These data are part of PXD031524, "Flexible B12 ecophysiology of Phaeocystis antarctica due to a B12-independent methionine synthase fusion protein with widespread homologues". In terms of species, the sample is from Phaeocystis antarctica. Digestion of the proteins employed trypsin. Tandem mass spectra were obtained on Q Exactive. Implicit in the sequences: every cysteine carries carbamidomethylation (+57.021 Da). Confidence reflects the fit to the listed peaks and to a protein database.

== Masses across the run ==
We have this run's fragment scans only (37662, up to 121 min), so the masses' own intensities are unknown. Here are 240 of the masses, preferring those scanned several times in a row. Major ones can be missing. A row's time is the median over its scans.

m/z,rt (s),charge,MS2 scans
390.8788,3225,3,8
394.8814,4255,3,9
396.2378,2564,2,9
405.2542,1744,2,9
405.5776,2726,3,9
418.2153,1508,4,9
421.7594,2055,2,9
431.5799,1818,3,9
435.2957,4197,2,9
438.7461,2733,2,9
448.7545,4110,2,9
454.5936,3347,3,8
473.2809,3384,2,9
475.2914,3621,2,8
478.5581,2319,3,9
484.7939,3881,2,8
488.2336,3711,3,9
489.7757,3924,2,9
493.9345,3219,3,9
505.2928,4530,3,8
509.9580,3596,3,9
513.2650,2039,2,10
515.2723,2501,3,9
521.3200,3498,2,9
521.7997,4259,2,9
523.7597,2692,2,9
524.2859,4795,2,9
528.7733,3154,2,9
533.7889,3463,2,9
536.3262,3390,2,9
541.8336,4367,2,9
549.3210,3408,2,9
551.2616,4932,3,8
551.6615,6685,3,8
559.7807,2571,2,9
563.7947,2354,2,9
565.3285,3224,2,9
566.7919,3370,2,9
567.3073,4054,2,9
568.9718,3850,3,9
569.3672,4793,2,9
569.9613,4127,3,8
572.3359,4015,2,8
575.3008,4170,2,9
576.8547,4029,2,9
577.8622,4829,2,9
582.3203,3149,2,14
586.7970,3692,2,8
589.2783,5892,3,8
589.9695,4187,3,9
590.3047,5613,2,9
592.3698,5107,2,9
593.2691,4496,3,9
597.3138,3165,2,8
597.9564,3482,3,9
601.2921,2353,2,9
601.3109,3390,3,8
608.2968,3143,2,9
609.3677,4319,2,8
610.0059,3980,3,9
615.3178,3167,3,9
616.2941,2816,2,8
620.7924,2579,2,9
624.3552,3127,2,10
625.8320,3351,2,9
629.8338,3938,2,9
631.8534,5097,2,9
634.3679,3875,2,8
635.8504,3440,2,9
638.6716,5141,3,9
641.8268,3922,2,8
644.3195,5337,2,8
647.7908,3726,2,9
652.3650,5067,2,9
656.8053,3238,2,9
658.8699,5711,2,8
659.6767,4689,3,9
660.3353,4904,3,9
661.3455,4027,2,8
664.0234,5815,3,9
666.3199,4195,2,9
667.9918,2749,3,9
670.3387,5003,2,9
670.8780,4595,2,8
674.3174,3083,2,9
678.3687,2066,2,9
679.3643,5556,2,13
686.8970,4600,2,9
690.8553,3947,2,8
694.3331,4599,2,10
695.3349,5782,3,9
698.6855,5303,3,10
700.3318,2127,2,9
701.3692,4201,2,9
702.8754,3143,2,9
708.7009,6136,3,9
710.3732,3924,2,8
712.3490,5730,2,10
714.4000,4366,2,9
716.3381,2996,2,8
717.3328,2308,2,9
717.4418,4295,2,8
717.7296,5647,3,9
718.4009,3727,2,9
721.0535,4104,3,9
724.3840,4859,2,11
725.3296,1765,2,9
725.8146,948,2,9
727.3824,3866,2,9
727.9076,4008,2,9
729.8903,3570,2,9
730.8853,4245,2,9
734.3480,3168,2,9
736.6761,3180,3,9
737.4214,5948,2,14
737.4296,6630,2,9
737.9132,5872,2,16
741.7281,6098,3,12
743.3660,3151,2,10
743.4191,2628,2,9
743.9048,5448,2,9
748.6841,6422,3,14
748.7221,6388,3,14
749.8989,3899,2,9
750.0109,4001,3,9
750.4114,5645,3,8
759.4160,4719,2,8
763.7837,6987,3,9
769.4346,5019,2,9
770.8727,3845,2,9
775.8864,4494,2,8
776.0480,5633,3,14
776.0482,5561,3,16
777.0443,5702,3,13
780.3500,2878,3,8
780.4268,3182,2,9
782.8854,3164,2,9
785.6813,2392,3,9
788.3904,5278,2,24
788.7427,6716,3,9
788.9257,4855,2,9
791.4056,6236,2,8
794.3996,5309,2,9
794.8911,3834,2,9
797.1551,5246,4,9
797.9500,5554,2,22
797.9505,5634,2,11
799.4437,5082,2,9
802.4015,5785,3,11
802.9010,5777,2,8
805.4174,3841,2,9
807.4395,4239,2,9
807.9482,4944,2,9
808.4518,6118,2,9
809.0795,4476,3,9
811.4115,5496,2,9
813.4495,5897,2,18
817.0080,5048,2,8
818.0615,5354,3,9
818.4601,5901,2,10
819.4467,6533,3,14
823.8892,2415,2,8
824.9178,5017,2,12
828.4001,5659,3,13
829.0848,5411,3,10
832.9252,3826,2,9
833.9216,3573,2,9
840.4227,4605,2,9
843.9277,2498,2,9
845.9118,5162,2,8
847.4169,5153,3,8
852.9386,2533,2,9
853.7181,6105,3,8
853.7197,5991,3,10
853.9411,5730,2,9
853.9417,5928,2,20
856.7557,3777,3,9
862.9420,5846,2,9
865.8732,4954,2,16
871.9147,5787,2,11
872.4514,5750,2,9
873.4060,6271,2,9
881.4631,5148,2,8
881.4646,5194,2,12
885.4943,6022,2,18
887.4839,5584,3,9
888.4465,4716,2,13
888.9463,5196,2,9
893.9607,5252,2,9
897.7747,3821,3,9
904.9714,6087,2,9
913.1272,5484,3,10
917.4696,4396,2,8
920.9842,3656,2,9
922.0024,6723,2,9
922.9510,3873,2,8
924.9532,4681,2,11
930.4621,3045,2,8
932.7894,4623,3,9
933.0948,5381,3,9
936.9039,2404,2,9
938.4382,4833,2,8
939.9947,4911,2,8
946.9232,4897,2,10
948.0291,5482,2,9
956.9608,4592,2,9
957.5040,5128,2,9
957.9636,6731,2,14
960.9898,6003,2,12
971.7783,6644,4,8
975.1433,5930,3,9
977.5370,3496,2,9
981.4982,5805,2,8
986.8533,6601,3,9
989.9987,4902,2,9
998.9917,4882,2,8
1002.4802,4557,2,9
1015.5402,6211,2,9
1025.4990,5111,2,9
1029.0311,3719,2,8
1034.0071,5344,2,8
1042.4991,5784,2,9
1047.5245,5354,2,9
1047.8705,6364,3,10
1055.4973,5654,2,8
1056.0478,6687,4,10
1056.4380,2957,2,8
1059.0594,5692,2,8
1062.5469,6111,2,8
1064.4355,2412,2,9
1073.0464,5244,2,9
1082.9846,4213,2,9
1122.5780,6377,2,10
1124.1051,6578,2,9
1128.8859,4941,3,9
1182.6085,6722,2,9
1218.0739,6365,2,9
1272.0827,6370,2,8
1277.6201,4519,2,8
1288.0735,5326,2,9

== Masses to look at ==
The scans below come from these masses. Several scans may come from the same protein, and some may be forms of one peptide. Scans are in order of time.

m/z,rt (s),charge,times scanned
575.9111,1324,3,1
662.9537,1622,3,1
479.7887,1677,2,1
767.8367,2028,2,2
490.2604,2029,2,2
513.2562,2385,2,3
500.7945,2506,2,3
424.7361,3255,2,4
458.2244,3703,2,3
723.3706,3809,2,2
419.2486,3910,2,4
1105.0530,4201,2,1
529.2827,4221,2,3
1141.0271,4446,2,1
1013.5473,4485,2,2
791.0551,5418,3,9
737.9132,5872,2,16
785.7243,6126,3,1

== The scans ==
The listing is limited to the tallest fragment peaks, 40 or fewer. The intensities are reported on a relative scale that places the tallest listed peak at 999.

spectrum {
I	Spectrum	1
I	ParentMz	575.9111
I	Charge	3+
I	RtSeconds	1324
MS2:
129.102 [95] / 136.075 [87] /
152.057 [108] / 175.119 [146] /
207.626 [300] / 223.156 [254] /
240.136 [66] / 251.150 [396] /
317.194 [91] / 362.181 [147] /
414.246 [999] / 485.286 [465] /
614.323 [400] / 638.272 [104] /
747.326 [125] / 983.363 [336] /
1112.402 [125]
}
Peaks accounted for:
y1	175.119
y3	317.194
y4	414.246
y4²⁺	207.626
y5	485.286
y6	614.323
b2	251.150
b5	638.272
b8	983.363
b9	1112.402
b3-H2O	362.181
a2	223.156
internal-APA	240.136
Candidate sequences:
1) HLEEEDDDEEAPAAR (confidence 0.99)
Protein: Uncharacterized protein (PANT1444_LOCUS17394, A0A7S0HWE5)

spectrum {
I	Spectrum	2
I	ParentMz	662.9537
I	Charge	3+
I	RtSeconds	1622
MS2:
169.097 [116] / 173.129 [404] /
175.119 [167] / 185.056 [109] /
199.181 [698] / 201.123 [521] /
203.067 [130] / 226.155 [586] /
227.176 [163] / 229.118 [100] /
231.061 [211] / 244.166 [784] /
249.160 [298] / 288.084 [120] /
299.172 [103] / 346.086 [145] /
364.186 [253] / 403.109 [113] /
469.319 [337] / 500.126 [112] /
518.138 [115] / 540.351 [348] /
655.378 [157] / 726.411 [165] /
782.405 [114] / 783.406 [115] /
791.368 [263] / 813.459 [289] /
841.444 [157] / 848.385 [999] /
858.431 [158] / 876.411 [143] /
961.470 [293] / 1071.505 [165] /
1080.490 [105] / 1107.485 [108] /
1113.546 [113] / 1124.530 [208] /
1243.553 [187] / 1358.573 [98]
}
Peaks accounted for:
y2	244.166
y4	469.319
y5	540.351
y6	655.378
y7	726.411
y8	841.444
y10	1071.505
y12	1243.553
y13	1358.573
b2	227.176
y2-H2O	226.155
a2	199.181
internal-DDG	288.084
internal-DDD	346.086
internal-DDDG	403.109
Candidate sequences:
1) LLDDDGDGDDN[Deamidated]DADAPKPK (confidence 0.95)
Protein: Uncharacterized protein (PANT1444_LOCUS13378, A0A7S0EUJ4)

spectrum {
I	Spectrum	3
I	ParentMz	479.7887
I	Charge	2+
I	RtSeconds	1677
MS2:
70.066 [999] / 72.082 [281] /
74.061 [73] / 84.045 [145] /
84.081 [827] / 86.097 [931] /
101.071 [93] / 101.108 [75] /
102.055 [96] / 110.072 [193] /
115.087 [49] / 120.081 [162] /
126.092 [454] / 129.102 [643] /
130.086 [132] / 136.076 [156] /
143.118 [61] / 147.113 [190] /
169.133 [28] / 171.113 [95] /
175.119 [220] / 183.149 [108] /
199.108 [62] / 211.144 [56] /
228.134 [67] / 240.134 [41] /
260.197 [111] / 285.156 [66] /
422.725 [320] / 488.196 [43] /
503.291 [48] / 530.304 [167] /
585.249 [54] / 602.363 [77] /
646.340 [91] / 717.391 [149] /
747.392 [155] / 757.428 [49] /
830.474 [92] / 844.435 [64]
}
Peaks accounted for:
y1	175.119
y5	503.291
y6	602.363
y7	717.391
y8	830.474
a1	101.108
imm V	72.082
imm K-NH3	84.081
imm L/I	86.097
Candidate sequences:
1) KLDVSAVAR (confidence 0.98)
Protein: DUF5880 domain-containing protein (PANT1444_LOCUS17515, A0A7S0HWR1)

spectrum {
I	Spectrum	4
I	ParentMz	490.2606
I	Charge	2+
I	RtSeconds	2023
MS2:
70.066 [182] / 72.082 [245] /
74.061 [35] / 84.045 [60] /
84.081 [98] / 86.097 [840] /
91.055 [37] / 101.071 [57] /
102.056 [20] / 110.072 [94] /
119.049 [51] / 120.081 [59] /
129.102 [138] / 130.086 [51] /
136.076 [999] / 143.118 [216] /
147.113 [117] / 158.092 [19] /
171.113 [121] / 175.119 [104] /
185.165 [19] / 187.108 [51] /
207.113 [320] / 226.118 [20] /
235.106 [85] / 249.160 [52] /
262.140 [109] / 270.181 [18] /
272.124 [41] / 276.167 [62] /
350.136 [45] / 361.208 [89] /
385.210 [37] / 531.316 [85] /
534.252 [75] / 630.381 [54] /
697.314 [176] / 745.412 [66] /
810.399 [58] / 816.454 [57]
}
Peaks accounted for:
y1	147.113
y2	262.140
y3	361.208
y5	531.316
y6	630.381
y7	745.412
y8	816.454
b2	235.106
b3	350.136
y1-H2O	129.102
y1-NH3	130.086
a2	207.113
internal-GL-CO	143.118
internal-GL	171.113
internal-VGL	270.181
internal-DVG	272.124
internal-DVGL	385.210
imm V	72.082
imm K-NH3	84.081
imm L/I	86.097
imm Y	136.076
Candidate sequences:
1) YADVGLVDK (confidence 0.99)
Protein: serine--tRNA ligase (PANT1444_LOCUS15412, A0A7S0F1D6)

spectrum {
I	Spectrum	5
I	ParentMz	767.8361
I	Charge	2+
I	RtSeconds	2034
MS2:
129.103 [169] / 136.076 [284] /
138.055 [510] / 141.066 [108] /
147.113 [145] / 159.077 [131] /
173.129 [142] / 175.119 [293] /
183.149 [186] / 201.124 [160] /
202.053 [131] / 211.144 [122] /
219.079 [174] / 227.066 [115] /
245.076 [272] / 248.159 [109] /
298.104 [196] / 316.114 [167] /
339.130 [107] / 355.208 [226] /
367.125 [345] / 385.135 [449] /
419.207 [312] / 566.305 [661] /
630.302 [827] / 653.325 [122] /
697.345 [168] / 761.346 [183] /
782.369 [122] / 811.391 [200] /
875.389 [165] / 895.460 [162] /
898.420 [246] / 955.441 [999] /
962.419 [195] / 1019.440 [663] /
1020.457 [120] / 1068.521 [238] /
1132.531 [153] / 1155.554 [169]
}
Peaks accounted for:
y1	147.113
y2	248.159
y5	653.325
y6	782.369
y7	895.460
b2	219.079
y1-H2O	129.103
imm Y	136.076
Candidate sequences:
1) AM[Oxidation]CCVLENYQTK with an M+2 precursor (confidence 0.90)
Protein: serine--tRNA ligase (PANT1444_LOCUS15412, A0A7S0F1D6)

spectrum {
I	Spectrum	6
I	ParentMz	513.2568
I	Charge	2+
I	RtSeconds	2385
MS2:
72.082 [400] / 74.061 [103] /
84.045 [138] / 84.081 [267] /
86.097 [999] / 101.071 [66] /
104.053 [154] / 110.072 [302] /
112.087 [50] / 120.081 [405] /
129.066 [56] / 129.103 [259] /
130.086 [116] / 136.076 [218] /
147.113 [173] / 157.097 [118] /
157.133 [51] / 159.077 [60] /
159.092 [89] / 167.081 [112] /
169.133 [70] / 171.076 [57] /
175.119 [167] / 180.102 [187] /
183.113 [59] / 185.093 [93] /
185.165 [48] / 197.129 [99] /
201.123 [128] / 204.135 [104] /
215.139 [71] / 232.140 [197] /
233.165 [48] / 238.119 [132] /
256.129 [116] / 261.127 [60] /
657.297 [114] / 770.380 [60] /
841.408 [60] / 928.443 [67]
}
Peaks accounted for:
y1	175.119
y2	232.140
y5	657.297
y6	770.380
y7	841.408
y8	928.443
b2	185.093
b3	256.129
b2-H2O	167.081
b3-H2O	238.119
a2	157.097
internal-SA	159.077
imm L/I	86.097
imm R-NH3	112.087
imm F	120.081
imm Y	136.076
Candidate sequences:
1) PSAIFYDGR (confidence 0.99)
Protein: Eukaryotic translation initiation factor 4E (PANT1444_LOCUS7053, A0A7S0HHF8)

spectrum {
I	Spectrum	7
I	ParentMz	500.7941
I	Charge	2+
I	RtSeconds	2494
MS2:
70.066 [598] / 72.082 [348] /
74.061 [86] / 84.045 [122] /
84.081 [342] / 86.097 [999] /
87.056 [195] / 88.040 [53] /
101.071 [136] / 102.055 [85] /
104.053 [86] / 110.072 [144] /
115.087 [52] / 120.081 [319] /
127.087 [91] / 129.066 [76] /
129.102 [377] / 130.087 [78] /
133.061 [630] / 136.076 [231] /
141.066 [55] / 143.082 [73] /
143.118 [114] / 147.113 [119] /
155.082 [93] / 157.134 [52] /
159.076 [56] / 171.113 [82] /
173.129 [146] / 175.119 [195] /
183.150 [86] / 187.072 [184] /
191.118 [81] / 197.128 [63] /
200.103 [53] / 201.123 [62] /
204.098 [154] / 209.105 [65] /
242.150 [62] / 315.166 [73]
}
Peaks accounted for:
y1	133.061
y2	204.098
y2-NH3	187.072
internal-GAA	200.103
internal-LGA	242.150
internal-ISN	315.166
imm K-NH3	84.081
imm L/I	86.097
imm N	87.056
Candidate sequences:
1) KISNLLGAAN (confidence 0.60)
Protein: ATP synthase CF1 delta subunit (atpD, G9FIC3), if the peptide is right

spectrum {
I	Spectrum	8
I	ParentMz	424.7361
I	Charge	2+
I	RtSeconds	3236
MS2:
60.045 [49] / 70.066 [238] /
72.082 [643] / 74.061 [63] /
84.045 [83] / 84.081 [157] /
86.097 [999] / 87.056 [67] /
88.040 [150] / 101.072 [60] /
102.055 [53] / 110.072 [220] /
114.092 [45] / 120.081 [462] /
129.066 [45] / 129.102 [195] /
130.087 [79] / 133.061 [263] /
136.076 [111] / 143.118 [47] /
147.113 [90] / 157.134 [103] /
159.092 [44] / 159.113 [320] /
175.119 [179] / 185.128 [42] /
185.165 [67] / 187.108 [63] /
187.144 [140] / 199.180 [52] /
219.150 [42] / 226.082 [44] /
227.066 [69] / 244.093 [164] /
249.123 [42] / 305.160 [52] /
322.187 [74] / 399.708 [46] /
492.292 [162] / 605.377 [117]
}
Peaks accounted for:
y1	175.119
y2	322.187
y4	492.292
y5	605.377
b2	244.093
y2-NH3	305.160
b2-H2O	226.082
b2-NH3	227.066
a1	88.040
imm Q-NH3	84.045
imm L/I	86.097
imm Q	101.072
imm F	120.081
Candidate sequences:
1) DQLGIFR (confidence 0.90)
Protein: serine--tRNA ligase (PANT1444_LOCUS15412, A0A7S0F1D6)

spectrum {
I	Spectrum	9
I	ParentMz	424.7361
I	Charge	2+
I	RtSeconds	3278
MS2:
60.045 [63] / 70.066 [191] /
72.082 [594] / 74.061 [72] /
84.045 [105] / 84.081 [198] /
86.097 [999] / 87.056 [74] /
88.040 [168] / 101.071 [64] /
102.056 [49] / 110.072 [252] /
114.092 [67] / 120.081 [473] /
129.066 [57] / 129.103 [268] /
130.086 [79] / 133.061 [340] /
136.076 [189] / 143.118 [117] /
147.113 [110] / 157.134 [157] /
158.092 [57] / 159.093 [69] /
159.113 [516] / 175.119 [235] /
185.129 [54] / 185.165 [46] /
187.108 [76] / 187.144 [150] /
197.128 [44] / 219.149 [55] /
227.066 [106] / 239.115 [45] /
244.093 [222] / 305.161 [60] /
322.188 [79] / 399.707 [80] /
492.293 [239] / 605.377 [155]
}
The same precursor as scan 8. The peaks in common include that scan's b2, y1, y2, y4 and y5.
Peaks accounted for:
y1	175.119
y2	322.188
y4	492.293
y5	605.377
b2	244.093
y1-NH3	158.092
y2-NH3	305.161
b2-NH3	227.066
a1	88.040
imm Q-NH3	84.045
imm L/I	86.097
imm Q	101.071
imm F	120.081
Candidate sequences:
1) DQLGIFR (confidence 0.95)
Protein: serine--tRNA ligase (PANT1444_LOCUS15412, A0A7S0F1D6)

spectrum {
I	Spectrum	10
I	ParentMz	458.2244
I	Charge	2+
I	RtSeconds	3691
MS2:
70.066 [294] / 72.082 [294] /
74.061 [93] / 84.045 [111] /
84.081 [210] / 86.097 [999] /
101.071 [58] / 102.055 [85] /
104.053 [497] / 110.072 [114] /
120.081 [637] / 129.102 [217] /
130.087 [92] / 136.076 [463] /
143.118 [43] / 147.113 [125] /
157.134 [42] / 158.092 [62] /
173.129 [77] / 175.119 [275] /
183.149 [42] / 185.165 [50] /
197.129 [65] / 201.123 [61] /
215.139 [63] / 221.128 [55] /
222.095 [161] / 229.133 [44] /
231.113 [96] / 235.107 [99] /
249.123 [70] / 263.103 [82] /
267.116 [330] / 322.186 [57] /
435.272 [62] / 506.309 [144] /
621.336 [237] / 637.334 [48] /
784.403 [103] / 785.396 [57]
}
Peaks accounted for:
y1	175.119
y4	506.309
y5	621.336
y6	784.403
y1-NH3	158.092
y2-NH3	229.133
a2	267.116
internal-DF-CO	235.107
internal-DF	263.103
imm L/I	86.097
imm M	104.053
imm F	120.081
imm Y	136.076
Candidate sequences:
1) MYDFLAR (confidence 0.98)
Protein: Ribosomal protein L5 (rpl5, G9FI73)

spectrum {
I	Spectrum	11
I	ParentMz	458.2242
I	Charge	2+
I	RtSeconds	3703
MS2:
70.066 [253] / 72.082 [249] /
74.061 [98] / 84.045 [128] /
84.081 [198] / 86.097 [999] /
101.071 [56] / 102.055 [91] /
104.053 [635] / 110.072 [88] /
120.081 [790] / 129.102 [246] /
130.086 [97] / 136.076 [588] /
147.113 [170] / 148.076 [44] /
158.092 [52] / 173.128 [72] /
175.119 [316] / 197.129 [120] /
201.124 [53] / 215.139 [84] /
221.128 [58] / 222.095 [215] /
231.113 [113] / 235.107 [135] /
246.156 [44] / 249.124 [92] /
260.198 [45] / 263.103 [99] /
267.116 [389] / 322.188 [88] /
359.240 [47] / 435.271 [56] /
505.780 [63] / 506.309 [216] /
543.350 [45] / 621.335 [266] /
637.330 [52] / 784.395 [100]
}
The same precursor as scan 10 and at about the same time. The peaks in common include that scan's y1, y4, y5 and y6.
Peaks accounted for:
y1	175.119
y2	246.156
y3	359.240
y4	506.309
y5	621.335
y6	784.395
y1-NH3	158.092
a2	267.116
internal-DF-CO	235.107
internal-DF	263.103
imm L/I	86.097
imm M	104.053
imm F	120.081
imm Y	136.076
Candidate sequences:
1) MYDFLAR (confidence 0.99)
Protein: Ribosomal protein L5 (rpl5, G9FI73)

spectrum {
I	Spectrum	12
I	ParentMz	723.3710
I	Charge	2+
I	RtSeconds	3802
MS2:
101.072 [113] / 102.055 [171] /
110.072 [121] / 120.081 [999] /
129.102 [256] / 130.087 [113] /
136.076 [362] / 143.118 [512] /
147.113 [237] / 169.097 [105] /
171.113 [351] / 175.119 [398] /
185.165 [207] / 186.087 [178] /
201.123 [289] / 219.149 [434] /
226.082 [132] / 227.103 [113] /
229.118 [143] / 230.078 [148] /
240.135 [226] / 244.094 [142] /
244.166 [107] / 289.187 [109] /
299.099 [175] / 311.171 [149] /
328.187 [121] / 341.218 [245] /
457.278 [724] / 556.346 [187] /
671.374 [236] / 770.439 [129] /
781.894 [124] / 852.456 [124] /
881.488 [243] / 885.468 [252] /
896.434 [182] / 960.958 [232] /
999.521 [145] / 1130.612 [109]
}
Peaks accounted for:
y1	147.113
y3	289.187
y5	457.278
y6	556.346
y7	671.374
y8	770.439
y9	885.468
b2	171.113
y1-H2O	129.102
y1-NH3	130.087
y2-NH3	201.123
a2	143.118
internal-PA	169.097
internal-EN-H2O	226.082
internal-PAA	240.135
internal-EN	244.094
internal-PAAA	311.171
imm E	102.055
imm F	120.081
Candidate sequences:
1) GLENFDVDVPAAAK (confidence 0.99)
Protein: SUI1 domain-containing protein (PANT1444_LOCUS671, A0A7S0DW97)

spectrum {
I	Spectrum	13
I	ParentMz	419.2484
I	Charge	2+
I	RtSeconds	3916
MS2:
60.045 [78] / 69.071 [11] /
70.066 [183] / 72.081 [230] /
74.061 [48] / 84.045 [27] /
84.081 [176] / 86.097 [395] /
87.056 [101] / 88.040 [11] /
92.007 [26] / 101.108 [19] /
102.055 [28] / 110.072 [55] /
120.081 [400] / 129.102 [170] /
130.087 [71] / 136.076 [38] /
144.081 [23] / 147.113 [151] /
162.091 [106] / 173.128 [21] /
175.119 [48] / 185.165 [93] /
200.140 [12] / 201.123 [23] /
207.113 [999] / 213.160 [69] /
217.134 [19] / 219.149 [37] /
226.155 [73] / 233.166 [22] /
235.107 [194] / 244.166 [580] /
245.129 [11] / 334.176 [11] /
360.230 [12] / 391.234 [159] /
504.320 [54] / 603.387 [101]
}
Peaks accounted for:
y1	147.113
y2	244.166
y3	391.234
y4	504.320
y5	603.387
b2	235.107
b3	334.176
y1-H2O	129.102
y1-NH3	130.087
y2-H2O	226.155
a1	60.045
a2	207.113
internal-VI-CO	185.165
internal-VI	213.160
internal-FP-CO	217.134
internal-FP	245.129
internal-FVI	360.230
imm P	70.066
imm V	72.081
imm K-NH3	84.081
imm L/I	86.097
imm K	101.108
imm F	120.081
Candidate sequences:
1) SFVIFPK (confidence 0.99)
Protein: Delta-aminolevulinic acid dehydratase (PANT1444_LOCUS9313, A0A7S0EJM0)

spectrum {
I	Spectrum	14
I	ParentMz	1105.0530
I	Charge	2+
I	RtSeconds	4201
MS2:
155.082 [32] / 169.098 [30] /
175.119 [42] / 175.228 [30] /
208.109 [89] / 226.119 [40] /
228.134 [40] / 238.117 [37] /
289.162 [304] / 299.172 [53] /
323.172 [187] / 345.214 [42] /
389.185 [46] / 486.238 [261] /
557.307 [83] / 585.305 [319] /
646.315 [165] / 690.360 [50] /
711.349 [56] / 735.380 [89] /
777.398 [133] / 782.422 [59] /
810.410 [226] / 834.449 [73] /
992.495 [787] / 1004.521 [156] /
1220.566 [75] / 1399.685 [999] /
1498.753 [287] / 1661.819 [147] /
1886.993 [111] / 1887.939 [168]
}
Peaks accounted for:
y1	175.119
y3	289.162
y6	646.315
y13	1399.685
y14	1498.753
y15	1661.819
y18²⁺	992.495
b2	155.082
b3	226.119
b4	323.172
b7	711.349
b8	810.410
b3-H2O	208.109
a8	782.422
internal-PA	169.098
internal-PQY	389.185
internal-PPQY	486.238
internal-PPQYV	585.305
Candidate sequences:
1) GPAPPQYVPTQAQLDELDGGR (confidence 0.90)
Protein: serine--tRNA ligase (PANT1444_LOCUS15412, A0A7S0F1D6)

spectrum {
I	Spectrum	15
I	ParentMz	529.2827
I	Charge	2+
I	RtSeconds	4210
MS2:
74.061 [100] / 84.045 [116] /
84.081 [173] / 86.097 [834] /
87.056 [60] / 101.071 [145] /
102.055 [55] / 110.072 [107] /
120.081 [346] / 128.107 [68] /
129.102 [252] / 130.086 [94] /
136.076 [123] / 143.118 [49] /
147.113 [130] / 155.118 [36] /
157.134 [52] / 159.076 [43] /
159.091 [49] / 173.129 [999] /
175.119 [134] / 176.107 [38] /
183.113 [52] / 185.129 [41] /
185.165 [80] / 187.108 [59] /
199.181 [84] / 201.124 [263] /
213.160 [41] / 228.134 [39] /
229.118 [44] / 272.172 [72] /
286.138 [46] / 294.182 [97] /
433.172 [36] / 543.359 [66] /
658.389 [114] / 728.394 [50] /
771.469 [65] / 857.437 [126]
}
Peaks accounted for:
y1	147.113
y2	294.182
y6	728.394
y7	857.437
b2	201.124
y1-H2O	129.102
y1-NH3	130.086
b2-H2O	183.113
a1	74.061
a2	173.129
internal-VE	229.118
imm E-H2O	84.045
imm K-NH3	84.081
imm L/I	86.097
imm E	102.055
imm F	120.081
Candidate sequences:
1) TVESFSLFK (confidence 0.99)
Protein: Eukaryotic translation initiation factor 4E (PANT1444_LOCUS7053, A0A7S0HHF8)

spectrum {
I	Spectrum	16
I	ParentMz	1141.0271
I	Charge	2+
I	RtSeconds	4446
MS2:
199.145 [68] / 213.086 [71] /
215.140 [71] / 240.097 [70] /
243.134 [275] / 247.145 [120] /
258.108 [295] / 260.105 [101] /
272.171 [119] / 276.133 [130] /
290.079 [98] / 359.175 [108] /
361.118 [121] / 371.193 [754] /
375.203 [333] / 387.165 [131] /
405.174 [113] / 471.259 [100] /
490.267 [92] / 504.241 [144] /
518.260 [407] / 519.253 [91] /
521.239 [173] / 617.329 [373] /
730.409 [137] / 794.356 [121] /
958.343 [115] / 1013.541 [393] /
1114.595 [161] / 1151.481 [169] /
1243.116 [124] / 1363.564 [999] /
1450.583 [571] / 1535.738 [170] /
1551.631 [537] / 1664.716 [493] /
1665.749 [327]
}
Peaks accounted for:
y4	521.239
y6	794.356
y9	1151.481
y11	1363.564
y12	1450.583
y13	1551.631
y14	1664.716
b2	243.134
b3	371.193
b4	518.260
b5	617.329
b6	730.409
a2	215.140
a4	490.267
internal-PD	213.086
internal-EQ-H2O	240.097
internal-FV	247.145
internal-EQ	258.108
internal-MQ	260.105
internal-QF	276.133
internal-QFV	375.203
internal-EQF-H2O	387.165
internal-EQF	405.174
Candidate sequences:
1) IEQFVITSPDNNESWDMQK (confidence 0.99)
Protein: serine--tRNA ligase (PANT1444_LOCUS15412, A0A7S0F1D6)

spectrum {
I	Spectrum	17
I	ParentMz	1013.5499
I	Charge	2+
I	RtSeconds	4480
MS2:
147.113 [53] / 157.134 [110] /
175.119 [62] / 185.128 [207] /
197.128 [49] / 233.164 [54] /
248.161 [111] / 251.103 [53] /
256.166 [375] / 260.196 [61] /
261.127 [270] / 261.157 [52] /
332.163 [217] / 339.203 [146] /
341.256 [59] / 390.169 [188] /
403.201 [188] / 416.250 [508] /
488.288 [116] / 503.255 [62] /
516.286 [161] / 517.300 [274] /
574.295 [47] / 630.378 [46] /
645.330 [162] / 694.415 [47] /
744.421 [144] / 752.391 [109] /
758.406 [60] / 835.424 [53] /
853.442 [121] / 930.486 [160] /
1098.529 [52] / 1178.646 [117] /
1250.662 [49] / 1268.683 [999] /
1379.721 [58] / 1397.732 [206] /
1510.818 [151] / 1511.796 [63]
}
Peaks accounted for: no assignments
Candidate sequences: no confident match

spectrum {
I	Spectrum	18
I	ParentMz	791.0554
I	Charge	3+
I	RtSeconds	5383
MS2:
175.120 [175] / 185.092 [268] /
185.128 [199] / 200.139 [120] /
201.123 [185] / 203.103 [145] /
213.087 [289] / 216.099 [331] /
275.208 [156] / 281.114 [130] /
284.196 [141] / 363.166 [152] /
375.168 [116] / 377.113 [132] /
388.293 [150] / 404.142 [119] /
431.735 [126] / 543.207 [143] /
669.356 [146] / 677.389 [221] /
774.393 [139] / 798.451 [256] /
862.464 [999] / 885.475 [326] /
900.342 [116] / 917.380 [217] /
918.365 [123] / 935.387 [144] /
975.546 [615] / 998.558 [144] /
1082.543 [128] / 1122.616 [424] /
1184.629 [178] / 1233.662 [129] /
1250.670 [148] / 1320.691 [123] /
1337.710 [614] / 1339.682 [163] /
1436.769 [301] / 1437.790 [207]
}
Peaks accounted for:
y2	275.208
y3	388.293
y6	677.389
y8	862.464
y8²⁺	431.735
y9	975.546
y10	1122.616
y11	1250.670
y12	1337.710
y12²⁺	669.356
y13	1436.769
b8	935.387
y7-NH3	774.393
y12-NH3	1320.691
b2-H2O	213.087
b5-H2O	543.207
a2	203.103
internal-LA	185.128
internal-TN	216.099
internal-SQF	363.166
internal-M[Oxidation]NI	375.168
internal-NDM[Oxidation]	377.113
internal-NSSD	404.142
Candidate sequences:
1) ETTNDM[Oxidation]NIVSQFLANSSDLKK (confidence 0.90)
Protein: ATP synthase CF1 delta subunit (atpD, G9FIC3)

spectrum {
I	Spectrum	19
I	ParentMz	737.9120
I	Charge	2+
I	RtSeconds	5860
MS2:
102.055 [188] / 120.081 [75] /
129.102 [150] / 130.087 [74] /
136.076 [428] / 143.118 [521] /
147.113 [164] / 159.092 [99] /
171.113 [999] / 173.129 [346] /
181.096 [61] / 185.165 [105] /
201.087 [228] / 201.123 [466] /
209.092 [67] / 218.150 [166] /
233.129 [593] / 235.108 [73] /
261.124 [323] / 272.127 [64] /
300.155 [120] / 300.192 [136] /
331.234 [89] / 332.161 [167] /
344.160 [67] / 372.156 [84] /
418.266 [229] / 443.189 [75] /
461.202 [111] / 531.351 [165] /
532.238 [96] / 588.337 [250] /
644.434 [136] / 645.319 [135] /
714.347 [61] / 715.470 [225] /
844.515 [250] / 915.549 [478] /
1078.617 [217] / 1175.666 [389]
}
Peaks accounted for:
y1	147.113
y2	218.150
y3	331.234
y4	418.266
y5	531.351
y6	644.434
y7	715.470
y8	844.515
y9	915.549
y10	1078.617
y11	1175.666
y11²⁺	588.337
b2	171.113
b3	300.155
y1-H2O	129.102
y1-NH3	130.087
y2-NH3	201.123
a2	143.118
internal-AE	201.087
internal-PY-CO	233.129
internal-YA	235.108
internal-PY	261.124
internal-AEA	272.127
internal-PYA	332.161
internal-AEPY	461.202
internal-PYAEA	532.238
imm E	102.055
imm Y	136.076
Candidate sequences:
1) VAEPYAEALLSLAK (confidence 0.99)
Protein: ATP synthase CF1 delta subunit (atpD, G9FIC3)

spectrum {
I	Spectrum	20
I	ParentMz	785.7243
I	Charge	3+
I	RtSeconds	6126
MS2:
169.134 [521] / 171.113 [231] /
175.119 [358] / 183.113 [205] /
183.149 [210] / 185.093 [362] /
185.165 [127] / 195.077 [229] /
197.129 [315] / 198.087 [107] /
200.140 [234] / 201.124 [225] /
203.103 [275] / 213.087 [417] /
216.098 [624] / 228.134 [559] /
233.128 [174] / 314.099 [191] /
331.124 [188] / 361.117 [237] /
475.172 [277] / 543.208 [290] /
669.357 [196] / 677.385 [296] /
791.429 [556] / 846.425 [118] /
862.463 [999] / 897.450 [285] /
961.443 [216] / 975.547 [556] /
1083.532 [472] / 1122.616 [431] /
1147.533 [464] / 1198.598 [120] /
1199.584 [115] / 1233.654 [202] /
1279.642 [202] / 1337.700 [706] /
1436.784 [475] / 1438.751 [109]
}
Relative to scan 18, this peptide measures about 15.99 Da lighter. The peaks in common include that scan's y6, y8, y9, y10, y12, y12²⁺ and y13.
Peaks accounted for:
y6	677.385
y7	791.429
y8	862.463
y9	975.547
y10	1122.616
y12	1337.700
y12²⁺	669.357
y13	1436.784
y11-NH3	1233.654
b2-H2O	213.087
b5-H2O	543.208
a2	203.103
internal-TN-H2O	198.087
internal-NI-CO	200.140
internal-TN	216.098
internal-NI	228.134
internal-TND	331.124
internal-NDM	361.117
Candidate sequences:
1) ETTNDMNIVSQFLANSSDLKK (confidence 0.90)
Protein: ATP synthase CF1 delta subunit (atpD, G9FIC3)

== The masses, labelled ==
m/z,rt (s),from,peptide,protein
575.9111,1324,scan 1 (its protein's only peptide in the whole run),HLEEEDDDEEAPAAR,Uncharacterized protein (A0A7S0HWE5) (rests on one peptide)
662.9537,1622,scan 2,LLDDDGDGDDN[Deamidated]DADAPKPK,Uncharacterized protein (A0A7S0EUJ4)
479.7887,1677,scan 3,KLDVSAVAR,DUF5880 domain-containing protein (A0A7S0HWR1)
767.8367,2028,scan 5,AM[Oxidation]CCVLENYQTK with an M+2 precursor,serine--tRNA ligase (A0A7S0F1D6)
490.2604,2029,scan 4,YADVGLVDK,serine--tRNA ligase (A0A7S0F1D6)
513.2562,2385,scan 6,PSAIFYDGR,Eukaryotic translation initiation factor 4E (A0A7S0HHF8)
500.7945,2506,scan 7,KISNLLGAAN (uncertain),"atpD, if the peptide is right"
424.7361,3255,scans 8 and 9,DQLGIFR,serine--tRNA ligase (A0A7S0F1D6)
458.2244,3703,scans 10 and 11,MYDFLAR,rpl5
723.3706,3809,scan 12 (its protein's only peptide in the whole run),GLENFDVDVPAAAK,SUI1 domain-containing protein (A0A7S0DW97) (rests on one peptide)
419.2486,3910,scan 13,SFVIFPK,Delta-aminolevulinic acid dehydratase (A0A7S0EJM0)
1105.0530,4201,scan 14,GPAPPQYVPTQAQLDELDGGR,serine--tRNA ligase (A0A7S0F1D6)
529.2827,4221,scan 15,TVESFSLFK,Eukaryotic translation initiation factor 4E (A0A7S0HHF8)
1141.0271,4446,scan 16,IEQFVITSPDNNESWDMQK,serine--tRNA ligase (A0A7S0F1D6)
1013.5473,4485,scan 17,unknown,-
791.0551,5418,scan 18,ETTNDM[Oxidation]NIVSQFLANSSDLKK,atpD
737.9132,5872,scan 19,VAEPYAEALLSLAK,atpD
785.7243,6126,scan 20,ETTNDMNIVSQFLANSSDLKK,atpD

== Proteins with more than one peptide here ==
- Scans 4, 5, 8, 9, 14 and 16: 5 peptides of serine--tRNA ligase (PANT1444_LOCUS15412, A0A7S0F1D6). These scans cover residues 26-34, 276-282, 289-307, 401-412 and 443-463 of its 508 residues.
- Scans 6 and 15: 2 peptides of Eukaryotic translation initiation factor 4E (PANT1444_LOCUS7053, A0A7S0HHF8). These scans cover residues 109-117 and 126-134 of its 240 residues.
- Scans 18, 19 and 20: 2 peptides of ATP synthase CF1 delta subunit (atpD, G9FIC3). These scans cover residues 8-21 and 28-48 of its 183 residues. Scan 7 may belong here too.